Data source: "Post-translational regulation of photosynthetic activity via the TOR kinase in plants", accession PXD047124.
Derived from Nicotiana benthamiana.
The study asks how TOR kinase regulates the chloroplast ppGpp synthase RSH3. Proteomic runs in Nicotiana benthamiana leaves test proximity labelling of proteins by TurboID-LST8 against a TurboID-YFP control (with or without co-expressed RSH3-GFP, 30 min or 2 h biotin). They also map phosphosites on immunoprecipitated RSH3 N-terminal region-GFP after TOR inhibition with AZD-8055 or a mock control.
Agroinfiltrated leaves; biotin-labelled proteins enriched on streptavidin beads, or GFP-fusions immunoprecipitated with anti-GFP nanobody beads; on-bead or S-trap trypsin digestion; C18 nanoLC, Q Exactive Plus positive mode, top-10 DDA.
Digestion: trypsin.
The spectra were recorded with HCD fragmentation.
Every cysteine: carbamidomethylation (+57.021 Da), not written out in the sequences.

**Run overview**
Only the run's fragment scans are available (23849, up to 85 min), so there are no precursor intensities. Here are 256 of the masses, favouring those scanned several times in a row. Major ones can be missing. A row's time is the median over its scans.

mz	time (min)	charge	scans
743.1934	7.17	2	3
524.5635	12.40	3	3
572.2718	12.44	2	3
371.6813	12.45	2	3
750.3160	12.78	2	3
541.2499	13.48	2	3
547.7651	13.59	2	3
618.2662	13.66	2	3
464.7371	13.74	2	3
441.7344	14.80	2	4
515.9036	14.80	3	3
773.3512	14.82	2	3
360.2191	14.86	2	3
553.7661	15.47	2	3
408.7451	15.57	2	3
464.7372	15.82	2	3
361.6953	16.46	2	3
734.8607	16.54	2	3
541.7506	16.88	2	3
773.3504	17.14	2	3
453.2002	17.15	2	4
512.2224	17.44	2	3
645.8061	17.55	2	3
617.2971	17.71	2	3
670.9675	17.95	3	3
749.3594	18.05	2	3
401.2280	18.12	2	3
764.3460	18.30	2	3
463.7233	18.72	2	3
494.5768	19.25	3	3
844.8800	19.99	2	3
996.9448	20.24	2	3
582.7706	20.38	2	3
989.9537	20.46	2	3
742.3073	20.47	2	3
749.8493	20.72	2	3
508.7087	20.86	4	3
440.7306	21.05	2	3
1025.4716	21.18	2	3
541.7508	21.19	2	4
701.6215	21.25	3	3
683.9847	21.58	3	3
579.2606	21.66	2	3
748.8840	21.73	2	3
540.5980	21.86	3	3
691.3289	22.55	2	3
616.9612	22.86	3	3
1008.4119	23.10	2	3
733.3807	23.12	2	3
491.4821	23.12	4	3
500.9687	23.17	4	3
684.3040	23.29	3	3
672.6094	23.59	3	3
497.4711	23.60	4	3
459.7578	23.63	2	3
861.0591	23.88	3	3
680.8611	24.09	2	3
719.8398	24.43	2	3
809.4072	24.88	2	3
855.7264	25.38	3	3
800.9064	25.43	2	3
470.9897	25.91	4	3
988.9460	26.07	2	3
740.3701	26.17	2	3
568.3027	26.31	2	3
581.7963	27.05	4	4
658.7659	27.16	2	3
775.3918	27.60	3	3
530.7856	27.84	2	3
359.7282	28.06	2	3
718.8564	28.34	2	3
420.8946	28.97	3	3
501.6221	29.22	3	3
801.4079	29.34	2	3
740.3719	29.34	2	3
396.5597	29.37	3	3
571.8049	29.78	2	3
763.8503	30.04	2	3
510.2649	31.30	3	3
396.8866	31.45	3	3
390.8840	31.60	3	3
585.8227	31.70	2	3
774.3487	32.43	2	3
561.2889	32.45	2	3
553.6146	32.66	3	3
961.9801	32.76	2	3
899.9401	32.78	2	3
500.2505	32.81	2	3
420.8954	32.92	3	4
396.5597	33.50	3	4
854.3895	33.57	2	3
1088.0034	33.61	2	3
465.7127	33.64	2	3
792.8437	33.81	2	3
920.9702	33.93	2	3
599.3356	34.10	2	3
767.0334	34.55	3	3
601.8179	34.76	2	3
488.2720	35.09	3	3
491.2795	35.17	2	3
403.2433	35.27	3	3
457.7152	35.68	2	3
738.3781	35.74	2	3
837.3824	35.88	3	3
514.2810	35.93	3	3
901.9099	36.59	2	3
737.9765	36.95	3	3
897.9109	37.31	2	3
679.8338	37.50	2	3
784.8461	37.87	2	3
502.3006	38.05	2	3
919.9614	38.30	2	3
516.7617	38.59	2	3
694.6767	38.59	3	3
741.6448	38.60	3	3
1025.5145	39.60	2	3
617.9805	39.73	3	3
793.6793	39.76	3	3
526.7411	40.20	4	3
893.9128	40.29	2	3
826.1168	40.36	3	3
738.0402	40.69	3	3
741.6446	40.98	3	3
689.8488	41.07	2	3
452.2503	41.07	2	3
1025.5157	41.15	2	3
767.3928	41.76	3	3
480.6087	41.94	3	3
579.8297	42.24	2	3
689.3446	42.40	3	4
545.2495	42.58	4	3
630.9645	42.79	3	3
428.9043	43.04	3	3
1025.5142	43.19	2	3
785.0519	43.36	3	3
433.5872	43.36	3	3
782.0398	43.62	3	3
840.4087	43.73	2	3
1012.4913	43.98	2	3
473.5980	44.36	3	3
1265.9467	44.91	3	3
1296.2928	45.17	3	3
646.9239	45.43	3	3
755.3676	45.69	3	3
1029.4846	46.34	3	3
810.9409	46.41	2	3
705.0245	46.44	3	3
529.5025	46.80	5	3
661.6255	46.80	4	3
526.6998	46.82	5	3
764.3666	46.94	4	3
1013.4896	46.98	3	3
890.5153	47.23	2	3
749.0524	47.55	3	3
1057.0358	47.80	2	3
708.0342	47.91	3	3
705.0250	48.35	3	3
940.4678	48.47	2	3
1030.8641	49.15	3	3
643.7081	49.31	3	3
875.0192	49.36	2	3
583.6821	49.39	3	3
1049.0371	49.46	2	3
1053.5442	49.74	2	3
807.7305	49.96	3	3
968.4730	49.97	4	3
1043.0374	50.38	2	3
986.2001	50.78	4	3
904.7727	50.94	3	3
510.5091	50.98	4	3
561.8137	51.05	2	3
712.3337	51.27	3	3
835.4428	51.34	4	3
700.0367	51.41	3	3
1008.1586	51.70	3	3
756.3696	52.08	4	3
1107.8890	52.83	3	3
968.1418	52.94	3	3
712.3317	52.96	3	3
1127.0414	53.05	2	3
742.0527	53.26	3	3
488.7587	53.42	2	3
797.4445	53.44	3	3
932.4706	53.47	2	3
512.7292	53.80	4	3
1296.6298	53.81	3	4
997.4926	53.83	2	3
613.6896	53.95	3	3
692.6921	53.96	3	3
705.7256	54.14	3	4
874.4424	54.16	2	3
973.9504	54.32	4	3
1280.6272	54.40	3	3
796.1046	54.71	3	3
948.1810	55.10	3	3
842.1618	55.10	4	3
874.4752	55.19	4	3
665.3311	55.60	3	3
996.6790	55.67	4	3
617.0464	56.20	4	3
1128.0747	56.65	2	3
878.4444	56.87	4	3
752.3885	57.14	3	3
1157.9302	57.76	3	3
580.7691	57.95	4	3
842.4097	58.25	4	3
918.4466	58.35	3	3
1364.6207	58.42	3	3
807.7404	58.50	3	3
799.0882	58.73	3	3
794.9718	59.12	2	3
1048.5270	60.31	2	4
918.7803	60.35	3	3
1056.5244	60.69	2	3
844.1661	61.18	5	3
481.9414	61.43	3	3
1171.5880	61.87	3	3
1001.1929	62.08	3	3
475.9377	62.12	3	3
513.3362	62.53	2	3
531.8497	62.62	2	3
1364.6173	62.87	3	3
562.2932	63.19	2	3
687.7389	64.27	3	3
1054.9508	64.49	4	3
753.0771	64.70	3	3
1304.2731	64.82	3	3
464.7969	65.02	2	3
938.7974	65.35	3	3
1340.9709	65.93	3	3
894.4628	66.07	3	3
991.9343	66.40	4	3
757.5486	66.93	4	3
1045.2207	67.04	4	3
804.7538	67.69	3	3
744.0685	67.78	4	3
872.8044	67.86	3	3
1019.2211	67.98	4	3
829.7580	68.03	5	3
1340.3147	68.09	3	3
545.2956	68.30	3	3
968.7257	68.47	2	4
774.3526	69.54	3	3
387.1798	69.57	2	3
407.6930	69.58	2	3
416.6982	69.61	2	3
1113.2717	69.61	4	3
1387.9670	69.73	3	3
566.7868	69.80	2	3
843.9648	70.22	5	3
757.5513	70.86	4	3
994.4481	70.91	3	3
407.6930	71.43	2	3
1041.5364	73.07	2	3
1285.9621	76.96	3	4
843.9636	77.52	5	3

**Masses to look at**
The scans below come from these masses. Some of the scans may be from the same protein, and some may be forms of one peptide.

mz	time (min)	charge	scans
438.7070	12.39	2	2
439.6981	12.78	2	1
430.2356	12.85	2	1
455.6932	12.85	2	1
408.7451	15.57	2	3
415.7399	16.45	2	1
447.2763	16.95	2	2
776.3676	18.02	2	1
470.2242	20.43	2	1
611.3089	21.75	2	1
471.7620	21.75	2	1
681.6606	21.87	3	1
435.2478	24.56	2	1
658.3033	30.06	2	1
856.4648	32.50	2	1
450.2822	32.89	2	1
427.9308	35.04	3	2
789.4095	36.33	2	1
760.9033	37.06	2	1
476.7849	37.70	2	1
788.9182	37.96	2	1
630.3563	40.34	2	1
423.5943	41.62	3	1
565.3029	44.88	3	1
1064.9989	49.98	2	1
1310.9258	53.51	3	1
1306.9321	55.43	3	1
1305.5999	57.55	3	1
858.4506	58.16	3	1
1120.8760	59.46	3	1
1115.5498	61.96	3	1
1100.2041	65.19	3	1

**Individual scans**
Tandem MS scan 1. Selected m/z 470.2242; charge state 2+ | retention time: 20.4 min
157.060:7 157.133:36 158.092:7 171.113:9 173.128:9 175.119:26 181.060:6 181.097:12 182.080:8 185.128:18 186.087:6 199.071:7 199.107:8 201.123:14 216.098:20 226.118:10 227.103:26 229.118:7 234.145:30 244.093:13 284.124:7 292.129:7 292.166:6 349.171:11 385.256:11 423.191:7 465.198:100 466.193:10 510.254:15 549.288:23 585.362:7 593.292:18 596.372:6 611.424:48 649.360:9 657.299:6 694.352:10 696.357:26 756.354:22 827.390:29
Interpreted peaks:
- 234.145: y2 +SK
- 349.171: y3 +D
- 549.288: y5 +SL
- 696.357: y6 +F
- 244.093: b2 +NE
- 216.098: a2
Rank 1: NEFSLDSK (almost certain, 98%)

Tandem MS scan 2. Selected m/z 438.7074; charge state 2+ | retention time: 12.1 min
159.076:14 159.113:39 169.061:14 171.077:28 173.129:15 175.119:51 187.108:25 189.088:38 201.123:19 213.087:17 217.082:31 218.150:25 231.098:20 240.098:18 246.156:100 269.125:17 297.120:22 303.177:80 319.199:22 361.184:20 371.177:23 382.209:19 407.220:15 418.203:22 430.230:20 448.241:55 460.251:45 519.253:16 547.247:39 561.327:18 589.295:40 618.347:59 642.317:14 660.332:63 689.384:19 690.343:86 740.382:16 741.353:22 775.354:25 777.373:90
Interpreted peaks:
- 175.119: y1 +R
- 303.177: y2 +Q
- 418.203: y3 +D
- 547.247: y4 +E
- 660.332: y5 +L
- 775.354: y6 +D
- 217.082: b2 +TD
- 642.317: y5-H2O
- 189.088: a2
Rank 1: TDLEDQR (almost certain, 99%)
Probable second peptide in the scan: VSTEVDAR (2+), giving b2 187.108, y2 246.156, y3 361.184, y4 460.251, y5 589.295, y6 690.343, y7 777.373

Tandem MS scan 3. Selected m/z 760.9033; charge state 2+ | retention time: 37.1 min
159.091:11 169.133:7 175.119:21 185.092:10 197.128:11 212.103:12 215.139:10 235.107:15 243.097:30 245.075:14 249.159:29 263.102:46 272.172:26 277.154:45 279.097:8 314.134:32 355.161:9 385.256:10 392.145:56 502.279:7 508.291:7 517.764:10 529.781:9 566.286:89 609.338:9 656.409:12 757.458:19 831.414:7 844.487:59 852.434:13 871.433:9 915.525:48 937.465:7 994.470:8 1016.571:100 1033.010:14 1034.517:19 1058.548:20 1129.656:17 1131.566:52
Interpreted peaks:
- 175.119: y1 +R
- 272.172: y2 +P
- 385.256: y3 +L
- 656.409: y6 +TGL
- 757.458: y7 +T
- 844.487: y8 +S
- 915.525: y9 +A
- 1016.571: y10 +T
- 1129.656: y11 +I
- 263.102: b2 +FD
- 392.145: b3 +E
- 235.107: a2
- 197.128: int(IT-H2O)
- 215.139: int(IT)
- 245.075: int(DE)
Rank 1: FDEITASTTGLLPR (almost certain, 99%)

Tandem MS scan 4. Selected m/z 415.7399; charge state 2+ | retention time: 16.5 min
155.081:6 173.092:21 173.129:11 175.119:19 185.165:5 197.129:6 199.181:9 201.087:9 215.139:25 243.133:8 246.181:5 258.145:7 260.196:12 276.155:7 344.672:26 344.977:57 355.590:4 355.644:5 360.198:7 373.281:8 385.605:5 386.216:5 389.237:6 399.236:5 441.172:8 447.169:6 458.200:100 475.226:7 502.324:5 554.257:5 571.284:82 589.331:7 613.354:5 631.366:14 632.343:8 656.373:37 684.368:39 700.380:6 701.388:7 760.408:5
Interpreted peaks:
- 260.196: y2 +LK
- 373.281: y3 +L
- 458.200: b4
- 571.284: b5 +L
- 684.368: b6 +L
- 441.172: b4-NH3
- 554.257: b5-NH3
- 656.373: a6
Rank 1: RGEDLLK (highly likely, 85%); alternatively anything else (less likely, 15%)

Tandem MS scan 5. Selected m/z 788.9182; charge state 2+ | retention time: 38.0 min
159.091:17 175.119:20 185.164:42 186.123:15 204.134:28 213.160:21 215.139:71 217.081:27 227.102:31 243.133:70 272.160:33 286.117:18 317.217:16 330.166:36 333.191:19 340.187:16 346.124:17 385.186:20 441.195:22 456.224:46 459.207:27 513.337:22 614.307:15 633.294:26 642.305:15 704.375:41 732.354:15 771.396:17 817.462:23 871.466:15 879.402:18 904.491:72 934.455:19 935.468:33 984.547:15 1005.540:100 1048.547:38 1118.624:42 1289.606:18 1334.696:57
Interpreted peaks:
- 704.375: y6
- 817.462: y7 +I
- 904.491: y8 +S
- 1005.540: y9 +T
- 1118.624: y10 +L
- 1334.696: y12 +SE
- 243.133: b2 +IE
- 330.166: b3 +S
- 459.207: b4 +E
- 441.195: b4-H2O
- 215.139: a2
- 217.081: int(ES)
- 346.124: int(ESE)
Rank 1: IESELTSICNGILK (almost certain, 98%)

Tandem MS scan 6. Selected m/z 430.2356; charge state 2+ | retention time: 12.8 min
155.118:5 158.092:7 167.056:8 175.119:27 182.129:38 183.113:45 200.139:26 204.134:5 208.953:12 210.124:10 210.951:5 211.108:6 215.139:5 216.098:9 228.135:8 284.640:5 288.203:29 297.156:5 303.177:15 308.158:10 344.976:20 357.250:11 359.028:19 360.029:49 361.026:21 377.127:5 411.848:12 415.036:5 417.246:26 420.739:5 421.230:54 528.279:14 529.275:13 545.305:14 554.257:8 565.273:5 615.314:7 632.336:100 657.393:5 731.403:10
Interpreted peaks:
- 175.119: y1 +R
- 288.203: y2 +L
- 417.246: y3 +E
- 545.305: y4 +Q
- 632.336: y5 +S
- 731.403: y6 +V
- 228.135: b2 +QV
- 158.092: y1-NH3
- 528.279: y4-NH3
- 615.314: y5-NH3
- 308.158: y5-NH3^2+
- 210.124: b2-H2O
- 211.108: b2-NH3
- 297.156: b3-H2O
- 554.257: b5-H2O
- 200.139: a2
- 421.230: precursor-H2O^2+
- 216.098: int(SQ)
Rank 1: QVSQELR (almost certain, 99%)

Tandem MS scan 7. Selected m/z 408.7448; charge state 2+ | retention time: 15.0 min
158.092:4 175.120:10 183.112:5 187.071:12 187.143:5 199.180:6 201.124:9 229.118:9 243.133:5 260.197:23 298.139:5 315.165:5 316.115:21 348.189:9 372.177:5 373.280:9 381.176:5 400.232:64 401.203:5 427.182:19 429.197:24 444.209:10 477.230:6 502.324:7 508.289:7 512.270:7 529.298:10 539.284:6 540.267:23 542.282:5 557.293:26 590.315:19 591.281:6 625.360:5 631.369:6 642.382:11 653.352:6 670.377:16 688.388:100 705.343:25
Interpreted peaks:
- 260.197: y2 +LK
- 373.280: y3 +L
- 502.324: y4 +E
- 631.369: y5 +E
- 688.388: y6 +G
- 315.165: b3 +KGE
- 444.209: b4 +E
- 557.293: b5 +L
- 670.377: b6 +L
- 298.139: b3-NH3
- 427.182: b4-NH3
- 539.284: b5-H2O
- 540.267: b5-NH3
- 653.352: b6-NH3
- 529.298: a5
- 642.382: a6
- 400.232: precursor-NH3^2+
- 187.071: int(GE)
- 243.133: int(EL)
- 316.115: int(GEE)
- 372.177: int(EEL)
- 429.197: int(GEEL)
Rank 1: KGEELLK (almost certain, 99%)

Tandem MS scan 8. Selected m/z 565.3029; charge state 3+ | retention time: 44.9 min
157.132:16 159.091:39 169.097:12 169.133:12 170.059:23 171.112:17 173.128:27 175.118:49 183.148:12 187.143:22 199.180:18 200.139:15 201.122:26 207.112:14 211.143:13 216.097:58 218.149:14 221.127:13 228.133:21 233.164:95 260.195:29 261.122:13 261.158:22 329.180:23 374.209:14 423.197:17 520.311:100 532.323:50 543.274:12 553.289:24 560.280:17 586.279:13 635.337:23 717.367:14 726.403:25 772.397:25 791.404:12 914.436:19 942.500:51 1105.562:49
Interpreted peaks:
- 260.195: y2 +LK
- 520.311: y4 +PY
- 635.337: y5 +D
- 772.397: y6 +H
- 942.500: y8 +GL
- 1105.562: y9 +Y
- 553.289: y9^2+
- 717.367: y12^2+ +TNL
- 261.158: b2 +IF
- 791.404: b7-H2O
- 233.164: a2
- 171.112: int(GL)
- 200.139: int(NL-CO)
- 216.097: int(TN)
- 228.133: int(NL)
- 261.122: int(PY)
- 329.180: int(TNL)
- 423.197: int(GLHD)
Rank 1: IFTNLYGLHDPYLK (almost certain, 99%)

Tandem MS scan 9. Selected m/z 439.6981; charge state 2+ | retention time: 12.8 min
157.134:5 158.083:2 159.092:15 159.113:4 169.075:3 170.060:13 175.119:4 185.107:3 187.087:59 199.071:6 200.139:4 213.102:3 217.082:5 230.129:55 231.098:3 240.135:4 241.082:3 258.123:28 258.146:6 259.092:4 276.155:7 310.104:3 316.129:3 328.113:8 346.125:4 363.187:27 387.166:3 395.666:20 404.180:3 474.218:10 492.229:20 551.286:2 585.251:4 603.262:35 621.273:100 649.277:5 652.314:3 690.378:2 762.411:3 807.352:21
Interpreted peaks:
- 276.155: y2 +EK
- 363.187: y3 +S
- 492.229: y4 +E
- 621.273: y5 +E
- 807.352: y6 +W
- 404.180: y6^2+
- 258.123: b2 +AW
- 387.166: b3 +E
- 258.146: y2-H2O
- 474.218: y4-H2O
- 603.262: y5-H2O
- 395.666: y6-NH3^2+
- 230.129: a2
- 199.071: int(ES-H2O)
- 217.082: int(ES)
- 231.098: int(EE-CO)
- 241.082: int(EE-H2O)
- 259.092: int(EE)
- 316.129: int(WE)
- 328.113: int(EES-H2O)
- 346.125: int(EES)
- 159.092: W immonium
Rank 1: AWEESEK (almost certain, 99%)

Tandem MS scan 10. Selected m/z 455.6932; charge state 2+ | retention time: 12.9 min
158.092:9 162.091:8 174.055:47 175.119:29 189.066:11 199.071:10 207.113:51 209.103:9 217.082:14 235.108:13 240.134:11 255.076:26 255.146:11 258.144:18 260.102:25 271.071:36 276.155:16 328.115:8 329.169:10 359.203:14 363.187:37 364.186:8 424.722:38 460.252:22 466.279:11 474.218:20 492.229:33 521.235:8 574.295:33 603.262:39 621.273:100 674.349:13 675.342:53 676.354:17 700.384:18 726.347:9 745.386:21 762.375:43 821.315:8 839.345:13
Compared with scan 9, the neutral mass is about 31.99 Da heavier. Shared peaks include scan 9's y2, y3, y4 and y5. Moved by the same mass: scan 9's y6 to 839.345.
Interpreted peaks:
- 276.155: y2 +EK
- 363.187: y3 +S
- 492.229: y4 +E
- 621.273: y5 +E
- 839.345: y6 +W(diox)
- 258.144: y2-H2O
- 474.218: y4-H2O
- 603.262: y5-H2O
Rank 1: AW(diox)EESEK (highly likely, 90%)

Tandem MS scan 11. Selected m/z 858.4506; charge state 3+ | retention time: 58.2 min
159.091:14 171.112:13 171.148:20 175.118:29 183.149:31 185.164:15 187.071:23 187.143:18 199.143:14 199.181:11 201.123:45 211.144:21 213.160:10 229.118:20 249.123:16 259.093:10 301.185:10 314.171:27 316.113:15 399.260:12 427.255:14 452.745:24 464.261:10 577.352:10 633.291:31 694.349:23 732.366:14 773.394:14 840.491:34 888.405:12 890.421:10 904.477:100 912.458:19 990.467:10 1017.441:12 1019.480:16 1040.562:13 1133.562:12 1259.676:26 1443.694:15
Interpreted peaks:
- 694.349: y6
- 904.477: y8 +PI
- 452.745: y8^2+
- 1259.676: y11 +ELL
- 199.143: b2 +VV
- 314.171: b3 +D
- 427.255: b4 +I
- 1443.694: b13
- 201.123: y2-NH3
- 301.185: y3-CH4SO
- 171.148: a2
- 399.260: a4
Rank 1: VVDIPNSM(ox)TILDELLPISLEM(ox)AK (highly likely, 90%)

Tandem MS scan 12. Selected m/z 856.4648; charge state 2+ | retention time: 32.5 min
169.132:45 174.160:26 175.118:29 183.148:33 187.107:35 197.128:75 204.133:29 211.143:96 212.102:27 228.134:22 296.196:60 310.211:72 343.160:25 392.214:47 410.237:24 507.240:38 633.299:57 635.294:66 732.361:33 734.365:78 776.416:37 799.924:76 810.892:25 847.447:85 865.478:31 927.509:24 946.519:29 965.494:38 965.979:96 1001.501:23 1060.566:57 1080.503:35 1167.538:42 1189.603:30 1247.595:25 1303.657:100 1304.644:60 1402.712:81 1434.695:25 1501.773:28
Interpreted peaks:
- 204.133: y2 +GK
- 392.214: y4 +ST
- 507.240: y5 +D
- 635.294: y6 +Q
- 734.365: y7 +V
- 847.447: y8 +I
- 946.519: y9 +V
- 1060.566: y10 +N
- 1189.603: y11 +E
- 1303.657: y12 +N
- 1402.712: y13 +V
- 1501.773: y14 +V
- 799.924: y15^2+ +P
- 211.143: b2 +IP
- 310.211: b3 +V
- 865.478: b8
- 187.107: y2-NH3
- 183.148: a2
- 169.132: int(PV-CO)
- 197.128: int(PV)
- 228.134: int(VQ)
- 296.196: int(PVV)
- 343.160: int(VNE)
- 410.237: int(PVVN)
Rank 1: IPVVNENVIVQDSTGK (almost certain, 99%)

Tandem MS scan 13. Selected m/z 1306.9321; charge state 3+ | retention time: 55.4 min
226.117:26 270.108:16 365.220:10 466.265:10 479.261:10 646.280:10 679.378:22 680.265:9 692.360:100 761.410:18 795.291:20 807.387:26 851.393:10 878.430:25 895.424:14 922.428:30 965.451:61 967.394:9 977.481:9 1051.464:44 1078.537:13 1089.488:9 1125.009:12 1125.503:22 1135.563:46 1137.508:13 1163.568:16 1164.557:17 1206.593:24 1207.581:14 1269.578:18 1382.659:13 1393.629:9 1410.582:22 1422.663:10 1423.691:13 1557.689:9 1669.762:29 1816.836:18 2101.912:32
Interpreted peaks:
- 365.220: y3 +FAK
- 466.265: y4 +T
- 692.360: y6 +PE
- 807.387: y7 +D
- 878.430: y8 +A
- 965.451: y9 +S
- 1078.537: y10 +L
- 1135.563: y11 +G
- 1206.593: y12 +A
- 1422.663: y14 +DT
- 1669.762: y16 +GW(kyn)
- 2101.912: y20
- 1051.464: y20^2+
- 1125.009: y21^2+ +F
- 1089.488: b11-H2O
- 270.108: int(PGD)
- 680.265: int(PGDYGW(kyn))
- 1125.503: y21^2+ M+1
Rank 1: YLGPFSGNSPSYLTGEFPGDYGW(kyn)DTAGLSADPETFAK (about even, 40%); alternatively anything else (about even, 60%)

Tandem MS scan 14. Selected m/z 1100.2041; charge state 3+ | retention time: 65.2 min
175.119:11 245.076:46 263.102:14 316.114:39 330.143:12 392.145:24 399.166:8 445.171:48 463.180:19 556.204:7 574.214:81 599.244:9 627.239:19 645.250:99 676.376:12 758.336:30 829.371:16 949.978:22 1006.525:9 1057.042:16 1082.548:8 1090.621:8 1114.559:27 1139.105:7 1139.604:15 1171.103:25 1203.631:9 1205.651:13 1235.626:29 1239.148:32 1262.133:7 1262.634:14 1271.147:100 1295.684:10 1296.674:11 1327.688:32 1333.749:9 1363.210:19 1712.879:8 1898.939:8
Interpreted peaks:
- 175.119: y1 +R
- 676.376: y5
- 1090.621: y9
- 1205.651: y10 +D
- 1333.749: y11 +K
- 1712.879: y14 +ESY
- 1898.939: y16 +GE
- 949.978: y16^2+
- 1006.525: y17^2+ +L
- 1057.042: y18^2+ +T
- 1114.559: y19^2+ +D
- 1171.103: y20^2+ +L
- 1235.626: y21^2+ +E
- 1271.147: y22^2+ +A
- 1327.688: y23^2+ +I
- 1363.210: y24^2+ +A
- 330.143: b3 +(pyro)-QAF
- 445.171: b4 +D
- 574.214: b5 +E
- 645.250: b6 +A
- 758.336: b7 +I
- 829.371: b8 +A
- 1139.105: y20-CH4SO^2+
- 1239.148: y22-CH4SO^2+
- 1262.133: y22-H2O^2+
- 1262.634: y22-NH3^2+
- 1295.684: y23-CH4SO^2+
- 556.204: b5-H2O
- 627.239: b6-H2O
- 245.076: int(DE)
- 263.102: int(FD)
- 316.114: int(DEA)
- 392.145: int(FDE)
- 463.180: int(AFDE)
- 1139.604: y20-CH4SO^2+ M+1
Rank 1: (pyro)-QAFDEAIAELDTLGEESYKDSTLIM(ox)QLLR (almost certain, 99%)

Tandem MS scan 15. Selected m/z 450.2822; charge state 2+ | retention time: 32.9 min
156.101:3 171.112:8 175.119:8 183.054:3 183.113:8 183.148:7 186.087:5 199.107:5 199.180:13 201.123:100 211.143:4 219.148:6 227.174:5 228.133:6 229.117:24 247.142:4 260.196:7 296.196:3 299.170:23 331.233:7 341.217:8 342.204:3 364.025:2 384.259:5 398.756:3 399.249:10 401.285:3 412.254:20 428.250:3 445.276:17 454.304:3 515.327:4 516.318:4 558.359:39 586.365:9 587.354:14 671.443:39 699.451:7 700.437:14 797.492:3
Interpreted peaks:
- 260.196: y2 +IK
- 331.233: y3 +A
- 445.276: y4 +N
- 558.359: y5 +I
- 671.443: y6 +I
- 229.117: b2 +DL
- 342.204: b3 +I
- 428.250: y4-NH3
- 201.123: a2
- 186.087: int(NA)
- 199.180: int(LI-CO)
- 227.174: int(LI)
- 228.133: int(IN)
- 299.170: int(INA)
- 341.217: int(IIN)
- 412.254: int(IINA)
- 454.304: int(LIIN)
Rank 1: DLIINAIK (almost certain, 99%)

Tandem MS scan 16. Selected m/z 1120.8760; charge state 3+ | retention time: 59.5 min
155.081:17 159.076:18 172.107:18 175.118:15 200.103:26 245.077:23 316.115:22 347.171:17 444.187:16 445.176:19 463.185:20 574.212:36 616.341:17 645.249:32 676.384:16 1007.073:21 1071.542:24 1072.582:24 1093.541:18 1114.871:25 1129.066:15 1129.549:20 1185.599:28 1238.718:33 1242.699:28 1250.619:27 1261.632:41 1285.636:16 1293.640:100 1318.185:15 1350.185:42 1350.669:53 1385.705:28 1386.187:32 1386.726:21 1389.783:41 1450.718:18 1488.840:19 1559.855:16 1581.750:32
Interpreted peaks:
- 175.118: y1 +R
- 676.384: y5
- 1071.542: y18^2+
- 1129.066: y19^2+ +D
- 1185.599: y20^2+ +L
- 1293.640: y22^2+ +SE
- 1350.185: y23^2+ +I
- 1385.705: y24^2+ +A
- 200.103: b2 +QA
- 347.171: b3 +F
- 1261.632: y22-CH4SO^2+
- 1318.185: y23-CH4SO^2+
- 444.187: b4-H2O
- 445.176: b4-NH3
- 574.212: b5-NH3
- 645.249: b6-NH3
- 172.107: a2
- 1114.871: precursor-H2O^3+
- 245.077: int(DE)
- 316.115: int(DEA)
- 463.185: int(AFDE)
Rank 1: QAFDEAISELDSLNEDSYKDSTLIM(ox)QLLR (highly likely, 90%)

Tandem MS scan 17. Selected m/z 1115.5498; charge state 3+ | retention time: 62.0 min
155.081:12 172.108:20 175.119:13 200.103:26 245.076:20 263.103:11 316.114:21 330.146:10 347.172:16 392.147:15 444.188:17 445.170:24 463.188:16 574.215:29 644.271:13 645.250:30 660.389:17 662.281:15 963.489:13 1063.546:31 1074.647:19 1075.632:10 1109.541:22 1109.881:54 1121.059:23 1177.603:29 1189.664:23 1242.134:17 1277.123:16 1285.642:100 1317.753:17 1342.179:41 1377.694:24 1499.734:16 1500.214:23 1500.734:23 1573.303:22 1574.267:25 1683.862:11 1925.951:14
Compared with scan 16, the neutral mass is about 15.98 Da lighter. Recurring here: scan 16's b2, b3 and y1. Moved by the same mass, divided by the ion's charge: that scan's y5 to 660.389, y18^2+ to 1063.546, y19^2+ to 1121.059, y20^2+ to 1177.603, y22^2+ to 1285.642.
Interpreted peaks:
- 175.119: y1 +R
- 660.389: y5
- 1074.647: y9
- 1189.664: y10 +D
- 1317.753: y11 +K
- 1925.951: y16
- 963.489: y16^2+
- 1063.546: y18^2+ +SL
- 1121.059: y19^2+ +D
- 1177.603: y20^2+ +L
- 1242.134: y21^2+ +E
- 1285.642: y22^2+ +S
- 1342.179: y23^2+ +I
- 1377.694: y24^2+ +A
- 1499.734: y26^2+ +DE
- 200.103: b2 +QA
- 347.172: b3 +F
- 662.281: b6 +DEA
- 1277.123: y22-NH3^2+
- 330.146: b3-NH3
- 444.188: b4-H2O
- 445.170: b4-NH3
- 574.215: b5-NH3
- 644.271: b6-H2O
- 645.250: b6-NH3
- 172.108: a2
- 1109.541: precursor-H2O^3+
- 1109.881: precursor-NH3^3+
- 245.076: int(DE)
- 263.103: int(FD)
- 316.114: int(DEA)
- 392.147: int(FDE)
Rank 1: QAFDEAISELDSLNEDSYKDSTLIMQLLR (almost certain, 99%)

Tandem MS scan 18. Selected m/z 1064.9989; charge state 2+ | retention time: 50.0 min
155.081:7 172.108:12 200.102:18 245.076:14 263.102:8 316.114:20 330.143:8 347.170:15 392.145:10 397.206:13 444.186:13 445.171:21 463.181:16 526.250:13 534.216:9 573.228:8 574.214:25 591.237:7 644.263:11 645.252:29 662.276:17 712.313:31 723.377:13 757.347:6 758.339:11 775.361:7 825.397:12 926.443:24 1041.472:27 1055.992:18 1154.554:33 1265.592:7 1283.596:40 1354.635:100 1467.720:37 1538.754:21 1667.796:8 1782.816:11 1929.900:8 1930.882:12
Interpreted peaks:
- 397.206: y3 +SYK
- 526.250: y4 +E
- 712.313: y6 +GE
- 825.397: y7 +L
- 926.443: y8 +T
- 1041.472: y9 +D
- 1154.554: y10 +L
- 1283.596: y11 +E
- 1354.635: y12 +A
- 1467.720: y13 +I
- 1538.754: y14 +A
- 1667.796: y15 +E
- 1782.816: y16 +D
- 1929.900: y17 +F
- 200.102: b2 +QA
- 347.170: b3 +F
- 591.237: b5 +DE
- 662.276: b6 +A
- 775.361: b7 +I
- 1265.592: y11-H2O
- 330.143: b3-NH3
- 444.186: b4-H2O
- 445.171: b4-NH3
- 573.228: b5-H2O
- 574.214: b5-NH3
- 644.263: b6-H2O
- 645.252: b6-NH3
- 757.347: b7-H2O
- 758.339: b7-NH3
- 172.108: a2
- 1055.992: precursor-H2O^2+
- 245.076: int(DE)
- 263.102: int(FD)
- 316.114: int(DEA)
- 392.145: int(FDE)
- 463.181: int(AFDE)
Rank 1: QAFDEAIAELDTLGEESYK (almost certain, 99%)

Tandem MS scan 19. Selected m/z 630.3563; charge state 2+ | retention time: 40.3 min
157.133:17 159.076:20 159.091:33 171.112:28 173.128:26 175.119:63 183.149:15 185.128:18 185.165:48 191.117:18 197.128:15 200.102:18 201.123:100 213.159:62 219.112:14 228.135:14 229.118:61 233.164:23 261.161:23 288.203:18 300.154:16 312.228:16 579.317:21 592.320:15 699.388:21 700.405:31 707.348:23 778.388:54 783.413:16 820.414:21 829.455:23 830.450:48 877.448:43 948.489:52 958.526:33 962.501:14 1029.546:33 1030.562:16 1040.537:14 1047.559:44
Interpreted peaks:
- 175.119: y1 +R
- 592.320: y5
- 707.348: y6 +D
- 778.388: y7 +A
- 877.448: y8 +V
- 948.489: y9 +A
- 1047.559: y10 +V
- 213.159: b2 +VL
- 312.228: b3 +V
- 1029.546: y10-H2O
- 185.165: a2
Rank 1: VLVAVADVFGNR (almost certain, 99%)

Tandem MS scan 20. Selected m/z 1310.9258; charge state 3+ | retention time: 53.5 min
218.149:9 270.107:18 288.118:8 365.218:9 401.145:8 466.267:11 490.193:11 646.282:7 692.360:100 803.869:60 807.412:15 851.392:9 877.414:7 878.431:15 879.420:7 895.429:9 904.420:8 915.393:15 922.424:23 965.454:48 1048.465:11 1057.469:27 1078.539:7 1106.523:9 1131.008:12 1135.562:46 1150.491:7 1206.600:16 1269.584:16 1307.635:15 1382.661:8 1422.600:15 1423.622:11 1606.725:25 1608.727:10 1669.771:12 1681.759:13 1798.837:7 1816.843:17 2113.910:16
Interpreted peaks:
- 218.149: y2 +AK
- 365.218: y3 +F
- 466.267: y4 +T
- 692.360: y6 +PE
- 878.431: y8 +AD
- 965.454: y9 +S
- 1078.539: y10 +L
- 1135.562: y11 +G
- 1206.600: y12 +A
- 1307.635: y13 +T
- 1681.759: y16 +GW(ox)D
- 2113.910: y20
- 1057.469: y20^2+
- 1131.008: y21^2+ +F
- 1606.725: y15-H2O
- 803.869: y15-H2O^2+
- 1048.465: y20-H2O^2+
- 270.107: int(PGD)
- 288.118: int(TGE)
- 490.193: int(W(ox)DTA)
Rank 1: YLGPFSGNSPSYLTGEFPGDYGW(ox)DTAGLSADPETFAK (less likely, 30%); alternatively YLGPFSGNSPSYLTGEFP(ox)GDYGWDTAGLSADPETFAK (less likely, 5%); alternatively anything else (more likely than not, 65%)
The site of the modification is ambiguous.

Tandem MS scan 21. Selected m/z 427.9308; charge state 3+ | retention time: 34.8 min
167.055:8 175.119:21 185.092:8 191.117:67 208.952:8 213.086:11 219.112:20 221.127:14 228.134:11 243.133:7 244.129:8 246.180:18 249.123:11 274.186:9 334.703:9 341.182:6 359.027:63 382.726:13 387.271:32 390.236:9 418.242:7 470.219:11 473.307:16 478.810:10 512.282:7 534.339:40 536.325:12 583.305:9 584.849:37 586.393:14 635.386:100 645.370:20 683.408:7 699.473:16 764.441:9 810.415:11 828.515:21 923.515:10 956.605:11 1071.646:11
Interpreted peaks:
- 246.180: y2 +VK
- 473.307: y4 +NI
- 586.393: y5 +L
- 699.473: y6 +I
- 828.515: y7 +E
- 956.605: y8 +K
- 478.810: y8^2+
- 1071.646: y9 +D
- 536.325: y9^2+
- 584.849: y10^2+ +P
- 390.236: y10^3+
- 583.305: b5
- 923.515: b8 +ILN
- 341.182: int(PDK)
Rank 1: IPDKEILNIVK (almost certain, 99%)

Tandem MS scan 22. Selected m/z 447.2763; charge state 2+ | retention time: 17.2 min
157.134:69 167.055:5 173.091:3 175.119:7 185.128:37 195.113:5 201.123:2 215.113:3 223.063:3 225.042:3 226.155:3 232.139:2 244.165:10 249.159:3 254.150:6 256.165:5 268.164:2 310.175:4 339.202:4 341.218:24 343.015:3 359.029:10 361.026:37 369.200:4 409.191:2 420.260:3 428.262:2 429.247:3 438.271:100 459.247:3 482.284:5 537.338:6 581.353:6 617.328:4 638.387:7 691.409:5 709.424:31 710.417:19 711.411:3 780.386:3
Interpreted peaks:
- 244.165: y2 +PK
- 341.218: y3 +P
- 438.271: y4 +P
- 537.338: y5 +V
- 638.387: y6 +T
- 709.424: y7 +A
- 185.128: b2 +AL
- 256.165: b3 +A
- 226.155: y2-H2O
- 420.260: y4-H2O
- 691.409: y7-H2O
- 339.202: b4-H2O
- 157.134: a2
- 173.091: int(AT)
- 195.113: int(PP)
- 201.123: int(TV)
Rank 1: ALATVPPPK (almost certain, 99%)

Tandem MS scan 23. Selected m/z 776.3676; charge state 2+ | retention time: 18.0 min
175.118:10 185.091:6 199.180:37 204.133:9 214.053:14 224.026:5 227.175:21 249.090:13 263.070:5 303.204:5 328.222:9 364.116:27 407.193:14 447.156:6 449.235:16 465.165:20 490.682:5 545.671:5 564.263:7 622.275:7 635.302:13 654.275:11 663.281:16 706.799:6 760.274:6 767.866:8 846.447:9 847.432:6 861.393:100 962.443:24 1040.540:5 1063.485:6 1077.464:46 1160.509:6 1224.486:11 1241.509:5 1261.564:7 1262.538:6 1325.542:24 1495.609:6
Interpreted peaks:
- 449.235: y5
- 564.263: y6 +D
- 635.302: y7 +A
- 861.393: y9 +PE
- 962.443: y10 +T
- 1077.464: y11 +D
- 1224.486: y12 +M(ox)
- 1325.542: y13 +T
- 663.281: y13^2+
- 227.175: b2 +LI
- 328.222: b3 +T
- 1160.509: b11
- 654.275: y13-H2O^2+
- 199.180: a2
- 249.090: int(TM(ox))
- 263.070: int(M(ox)D)
- 364.116: int(TM(ox)D)
- 465.165: int(TM(ox)DT)
Rank 1: LITM(ox)DTPEADGSSAK (almost certain, 99%)

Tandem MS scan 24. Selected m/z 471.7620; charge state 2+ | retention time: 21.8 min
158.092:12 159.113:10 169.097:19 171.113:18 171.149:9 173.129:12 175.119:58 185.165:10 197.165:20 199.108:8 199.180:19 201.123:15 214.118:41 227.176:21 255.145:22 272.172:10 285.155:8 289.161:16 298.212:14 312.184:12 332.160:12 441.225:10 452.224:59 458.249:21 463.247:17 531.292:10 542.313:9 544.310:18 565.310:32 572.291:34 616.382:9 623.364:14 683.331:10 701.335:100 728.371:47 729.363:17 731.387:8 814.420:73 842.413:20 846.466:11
Interpreted peaks:
- 175.119: y1 +R
- 458.249: y3 +PW
- 572.291: y4 +N
- 701.335: y5 +E
- 814.420: y6 +I
- 158.092: y1-NH3
- 441.225: y3-NH3
- 683.331: y5-H2O
- 463.247: precursor-NH3^2+
Rank 1: KIENPWR (almost certain, 98%)

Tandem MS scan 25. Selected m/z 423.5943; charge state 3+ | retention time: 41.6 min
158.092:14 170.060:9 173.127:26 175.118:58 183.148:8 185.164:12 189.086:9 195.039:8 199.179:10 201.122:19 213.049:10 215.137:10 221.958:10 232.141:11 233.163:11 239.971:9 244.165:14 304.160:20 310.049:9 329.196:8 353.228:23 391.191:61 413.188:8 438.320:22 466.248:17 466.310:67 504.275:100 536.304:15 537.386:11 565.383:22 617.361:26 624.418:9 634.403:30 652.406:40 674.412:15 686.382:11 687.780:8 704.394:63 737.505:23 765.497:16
Interpreted peaks:
- 175.118: y1 +R
- 304.160: y2 +E
- 391.191: y3 +S
- 504.275: y4 +L
- 617.361: y5 +I
- 704.394: y6 +S
- 353.228: b3 +RPV
- 466.310: b4 +I
- 565.383: b5 +V
- 652.406: b6 +S
- 765.497: b7 +I
- 158.092: y1-NH3
- 686.382: y6-H2O
- 634.403: b6-H2O
- 438.320: a4
- 537.386: a5
- 624.418: a6
- 737.505: a7
- 173.127: int(SI-CO)
- 201.122: int(SI)
Rank 1: RPVIVSILSER (almost certain, 99%)

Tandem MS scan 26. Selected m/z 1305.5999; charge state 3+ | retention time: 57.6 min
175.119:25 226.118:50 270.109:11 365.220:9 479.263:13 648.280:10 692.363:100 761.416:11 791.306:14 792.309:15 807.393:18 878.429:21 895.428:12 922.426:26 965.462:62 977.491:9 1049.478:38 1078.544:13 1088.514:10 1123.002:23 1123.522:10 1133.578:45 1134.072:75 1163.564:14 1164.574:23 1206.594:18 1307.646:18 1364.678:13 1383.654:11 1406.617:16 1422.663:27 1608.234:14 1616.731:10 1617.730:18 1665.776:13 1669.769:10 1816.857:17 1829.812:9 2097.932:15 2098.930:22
Interpreted peaks: none
Rank 1: unknown

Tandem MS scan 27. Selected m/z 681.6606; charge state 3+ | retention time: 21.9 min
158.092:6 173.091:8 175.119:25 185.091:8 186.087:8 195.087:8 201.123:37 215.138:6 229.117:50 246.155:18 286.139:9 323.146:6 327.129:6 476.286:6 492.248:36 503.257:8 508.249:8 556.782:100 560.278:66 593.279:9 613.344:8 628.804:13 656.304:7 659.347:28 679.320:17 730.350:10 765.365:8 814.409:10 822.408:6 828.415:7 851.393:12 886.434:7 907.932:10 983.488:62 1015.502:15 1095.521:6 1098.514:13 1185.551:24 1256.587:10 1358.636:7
Interpreted peaks:
- 175.119: y1 +R
- 476.286: y4 +TIS
- 613.344: y5 +H
- 886.434: y8 +SGE
- 983.488: y9 +P
- 492.248: y9^2+
- 1098.514: y10 +D
- 1185.551: y11 +S
- 593.279: y11^2+
- 1256.587: y12 +A
- 628.804: y12^2+
- 679.320: y13^2+ +T
- 765.365: y15^2+ +AT
- 851.393: y17^2+ +GD
- 907.932: y18^2+ +L
- 229.117: b2 +VE
- 158.092: y1-NH3
- 201.123: a2
- 173.091: int(AT)
- 185.091: int(PS)
- 215.138: int(TI)
- 286.139: int(LGD)
Rank 1: VELGDATTASDPSGEHTISR (almost certain, 99%)

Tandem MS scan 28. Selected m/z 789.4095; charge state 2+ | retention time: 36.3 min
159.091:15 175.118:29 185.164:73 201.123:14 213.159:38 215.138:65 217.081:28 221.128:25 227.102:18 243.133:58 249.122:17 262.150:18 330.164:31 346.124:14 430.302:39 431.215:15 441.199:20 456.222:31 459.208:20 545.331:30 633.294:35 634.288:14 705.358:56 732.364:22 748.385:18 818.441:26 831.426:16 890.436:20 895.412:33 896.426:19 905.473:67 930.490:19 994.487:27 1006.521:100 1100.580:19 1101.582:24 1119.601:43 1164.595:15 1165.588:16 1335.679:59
Relative to scan 5, this peptide measures about 0.98 Da heavier. The peaks in common include scan 5's b2, b3 and b4. Moved by the same mass: scan 5's y6 to 705.358, y7 to 818.441, y8 to 905.473, y9 to 1006.521, y10 to 1119.601.
Interpreted peaks:
- 430.302: y4
- 545.331: y5 +N(deam)
- 705.358: y6 +C
- 818.441: y7 +I
- 905.473: y8 +S
- 1006.521: y9 +T
- 1119.601: y10 +L
- 1335.679: y12 +SE
- 243.133: b2 +IE
- 330.164: b3 +S
- 459.208: b4 +E
- 441.199: b4-H2O
- 215.138: a2
- 431.215: a4
- 201.123: int(SI)
- 217.081: int(ES)
- 346.124: int(ESE)
Rank 1: IESELTSICN(deam)GILK (almost certain, 99%)

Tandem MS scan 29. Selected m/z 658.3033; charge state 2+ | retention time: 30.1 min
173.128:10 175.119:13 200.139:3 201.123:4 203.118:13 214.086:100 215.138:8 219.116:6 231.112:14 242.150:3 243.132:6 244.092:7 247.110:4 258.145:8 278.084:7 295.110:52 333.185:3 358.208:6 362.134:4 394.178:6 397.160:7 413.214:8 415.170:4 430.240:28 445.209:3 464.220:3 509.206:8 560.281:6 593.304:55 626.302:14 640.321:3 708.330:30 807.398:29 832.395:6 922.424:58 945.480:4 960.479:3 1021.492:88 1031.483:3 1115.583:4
Interpreted peaks:
- 175.119: y1 +R
- 333.185: y3 +GT
- 430.240: y4 +P
- 593.304: y5 +Y
- 708.330: y6 +D
- 807.398: y7 +V
- 509.206: b4
- 413.214: y4-NH3
Rank 1: FMTEVDYPGTR (almost certain, 99%)

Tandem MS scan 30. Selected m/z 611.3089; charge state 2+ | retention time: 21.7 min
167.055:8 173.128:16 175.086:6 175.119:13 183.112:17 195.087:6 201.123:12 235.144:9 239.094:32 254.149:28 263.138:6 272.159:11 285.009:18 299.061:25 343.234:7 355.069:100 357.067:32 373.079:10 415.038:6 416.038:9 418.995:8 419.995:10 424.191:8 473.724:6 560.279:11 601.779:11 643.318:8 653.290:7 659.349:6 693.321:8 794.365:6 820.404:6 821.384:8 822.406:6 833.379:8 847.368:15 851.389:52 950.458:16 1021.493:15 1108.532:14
Interpreted peaks:
- 693.321: y5
- 794.365: y6 +T
- 851.389: y7 +G
- 950.458: y8 +V
- 1021.493: y9 +A
- 1108.532: y10 +S
- 201.123: b2 +LS
- 272.159: b3 +A
- 833.379: y7-H2O
- 183.112: b2-H2O
- 254.149: b3-H2O
- 173.128: a2
Rank 1: LSAVGTW(ox)ENTK (more likely than not, 70%); alternatively anything else (less likely, 30%)

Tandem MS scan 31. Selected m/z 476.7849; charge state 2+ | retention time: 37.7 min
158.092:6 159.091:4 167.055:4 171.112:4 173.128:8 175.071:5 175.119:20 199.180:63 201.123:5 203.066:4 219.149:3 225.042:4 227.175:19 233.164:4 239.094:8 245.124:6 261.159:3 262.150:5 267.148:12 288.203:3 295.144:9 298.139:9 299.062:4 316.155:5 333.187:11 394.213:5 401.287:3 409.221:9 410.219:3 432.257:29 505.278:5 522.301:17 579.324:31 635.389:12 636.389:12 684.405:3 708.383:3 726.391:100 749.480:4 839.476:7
Interpreted peaks:
- 175.119: y1 +R
- 262.150: y2 +S
- 333.187: y3 +A
- 432.257: y4 +V
- 579.324: y5 +F
- 726.391: y6 +F
- 839.476: y7 +I
- 227.175: b2 +LI
- 158.092: y1-NH3
- 245.124: y2-NH3
- 708.383: y6-H2O
- 199.180: a2
- 171.112: int(VA)
- 233.164: int(IF-CO)
- 261.159: int(IF)
- 267.148: int(FF-CO)
- 295.144: int(FF)
- 394.213: int(FFV)
Rank 1: LIFFVASR (almost certain, 99%)

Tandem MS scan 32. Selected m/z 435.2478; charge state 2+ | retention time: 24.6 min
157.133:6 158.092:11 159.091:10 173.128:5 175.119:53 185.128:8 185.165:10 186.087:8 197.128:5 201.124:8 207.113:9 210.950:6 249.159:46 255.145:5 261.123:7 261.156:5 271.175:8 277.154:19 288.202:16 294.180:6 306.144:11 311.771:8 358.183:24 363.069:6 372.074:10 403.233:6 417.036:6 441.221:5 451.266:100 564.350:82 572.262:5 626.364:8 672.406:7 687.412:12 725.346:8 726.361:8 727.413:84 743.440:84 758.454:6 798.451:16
Interpreted peaks:
- 175.119: y1 +R
- 288.202: y2 +I
- 451.266: y3 +Y
- 564.350: y4 +I
- 727.413: y5 +Y
- 798.451: y6 +A
- 306.144: b3 +AAY
- 158.092: y1-NH3
- 271.175: y2-NH3
- 249.159: int(YI-CO)
- 277.154: int(YI)
Rank 1: AAYIYIR (almost certain, 98%)

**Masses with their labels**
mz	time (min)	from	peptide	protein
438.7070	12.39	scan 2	TDLEDQR	RAB11C (or a close relative)
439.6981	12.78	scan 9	AWEESEK	Remorin (A0A076L1Z5)
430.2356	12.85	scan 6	QVSQELR	Respiratory burst oxidase homolog protein C (A0A1S3YBQ2)
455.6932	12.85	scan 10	AW(diox)EESEK	Remorin (A0A076L1Z5)
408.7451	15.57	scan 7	KGEELLK	Remorin (A0A076L1Z5)
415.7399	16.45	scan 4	RGEDLLK	Remorin-like isoform X1 (A0A1U7WU25)
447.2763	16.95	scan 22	ALATVPPPK	Remorin (A0A076L1Z5)
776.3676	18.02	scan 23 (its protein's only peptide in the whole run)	LITM(ox)DTPEADGSSAK	Vacuolar-sorting receptor 3-like (A0A1U7V5D9) (rests on one peptide)
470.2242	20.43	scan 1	NEFSLDSK	RAB11C (or a close relative)
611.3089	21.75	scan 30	LSAVGTW(ox)ENTK (uncertain)	Remorin (A0A076L1Z5), if the peptide is right
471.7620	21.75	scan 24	KIENPWR	Sugar carrier protein C-like (A0A1U7XVK1)
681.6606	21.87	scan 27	VELGDATTASDPSGEHTISR	a variant or close relative of Pyrophosphate--fructose 6-phosphate 1-phosphotransferase subunit alpha (A0A1U7WD12)
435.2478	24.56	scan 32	AAYIYIR	NADH dehydrogenase [ubiquinone] flavoprotein 1, mitochondrial (A0A1U7XE22)
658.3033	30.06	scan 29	FMTEVDYPGTR	Sugar carrier protein C-like (A0A1U7XVK1)
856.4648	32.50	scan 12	IPVVNENVIVQDSTGK	Alpha-mannosidase (A0A1U7WKP2)
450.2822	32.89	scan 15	DLIINAIK	NADP-dependent D-sorbitol-6-phosphate dehydrogenase-like (A0A1U7YRP3)
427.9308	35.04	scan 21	IPDKEILNIVK	S-adenosylmethionine synthase (A0A1U7W6T8)
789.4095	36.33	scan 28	IESELTSICN(deam)GILK	a variant or close relative of 14-3-3-like protein C (P93343)
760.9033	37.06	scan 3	FDEITASTTGLLPR	Respiratory burst oxidase homolog protein C (A0A1S3YBQ2)
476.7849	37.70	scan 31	LIFFVASR	5-oxoprolinase (A0A1S4B1K7)
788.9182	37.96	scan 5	IESELTSICNGILK	a variant or close relative of 14-3-3-like protein C (P93343)
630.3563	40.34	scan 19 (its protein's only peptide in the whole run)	VLVAVADVFGNR	Uncharacterized protein LOC107769803 (A0A1S3XXX0) (rests on one peptide)
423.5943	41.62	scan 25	RPVIVSILSER	5-oxoprolinase (A0A1S4B1K7)
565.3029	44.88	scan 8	IFTNLYGLHDPYLK	NADH dehydrogenase [ubiquinone] flavoprotein 1, mitochondrial (A0A1U7XE22)
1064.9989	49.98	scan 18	QAFDEAIAELDTLGEESYK	14-3-3-like protein C (P93343)
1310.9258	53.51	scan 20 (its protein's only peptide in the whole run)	YLGPFSGNSPSYLTGEFPGDYGW(ox)DTAGLSADPETFAK (only a guess)	Lhcb1*7, if the peptide is right (rests on one peptide)
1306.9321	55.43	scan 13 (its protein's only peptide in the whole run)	YLGPFSGNSPSYLTGEFPGDYGW(kyn)DTAGLSADPETFAK (only a guess)	Lhcb1*7, if the peptide is right (rests on one peptide)
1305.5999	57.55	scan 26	unknown	-
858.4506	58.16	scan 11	VVDIPNSM(ox)TILDELLPISLEM(ox)AK	Bifunctional dTDP-4-dehydrorhamnose 3,5-epimerase/dTDP-4-dehydrorhamnose reductase (A0A1S3YXZ4)
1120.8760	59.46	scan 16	QAFDEAISELDSLNEDSYKDSTLIM(ox)QLLR	a variant or close relative of 14-3-3-like protein C (P93343)
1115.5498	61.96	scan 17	QAFDEAISELDSLNEDSYKDSTLIMQLLR	a variant or close relative of 14-3-3-like protein C (P93343)
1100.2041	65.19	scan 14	(pyro)-QAFDEAIAELDTLGEESYKDSTLIM(ox)QLLR	14-3-3-like protein C (P93343)

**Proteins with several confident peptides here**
- Scans 1 and 2: 2 peptides of Ras-related protein Rab11C (RAB11C, Q40520, Nicotiana tabacum). These scans cover residues 38-45 and 130-136 of its 222 residues. Each could also come from a close relative.
- Scans 3 and 6: 2 peptides of Respiratory burst oxidase homolog protein C (LOC107774415, A0A1S3YBQ2, Nicotiana tabacum). These scans cover residues 127-133 and 181-194 of its 939 residues.
- Scans 5, 14, 16, 17, 18 and 28: 4 peptides of 14-3-3-like protein C (P93343, Nicotiana tabacum) or of its close relatives.
- Scans 7, 9, 10 and 22: 3 peptides of Remorin (LOC107810092, A0A076L1Z5, Nicotiana tabacum). These scans cover residues 29-37, 69-75 and 144-150 of its 174 residues. Scan 30 may belong here too.
- Scans 8 and 32: 2 peptides of NADH dehydrogenase [ubiquinone] flavoprotein 1, mitochondrial (LOC104233502, A0A1U7XE22, Nicotiana sylvestris). These scans cover residues 64-77 and 176-182 of its 487 residues.
- Scans 24 and 29: 2 peptides of Sugar carrier protein C-like (LOC104237949, A0A1U7XVK1, Nicotiana sylvestris). These scans cover residues 265-271 and 496-506 of its 523 residues.
- Scans 25 and 31: 2 peptides of 5-oxoprolinase (LOC107803589, A0A1S4B1K7, Nicotiana tabacum). These scans cover residues 850-857 and 1201-1211 of its 1269 residues.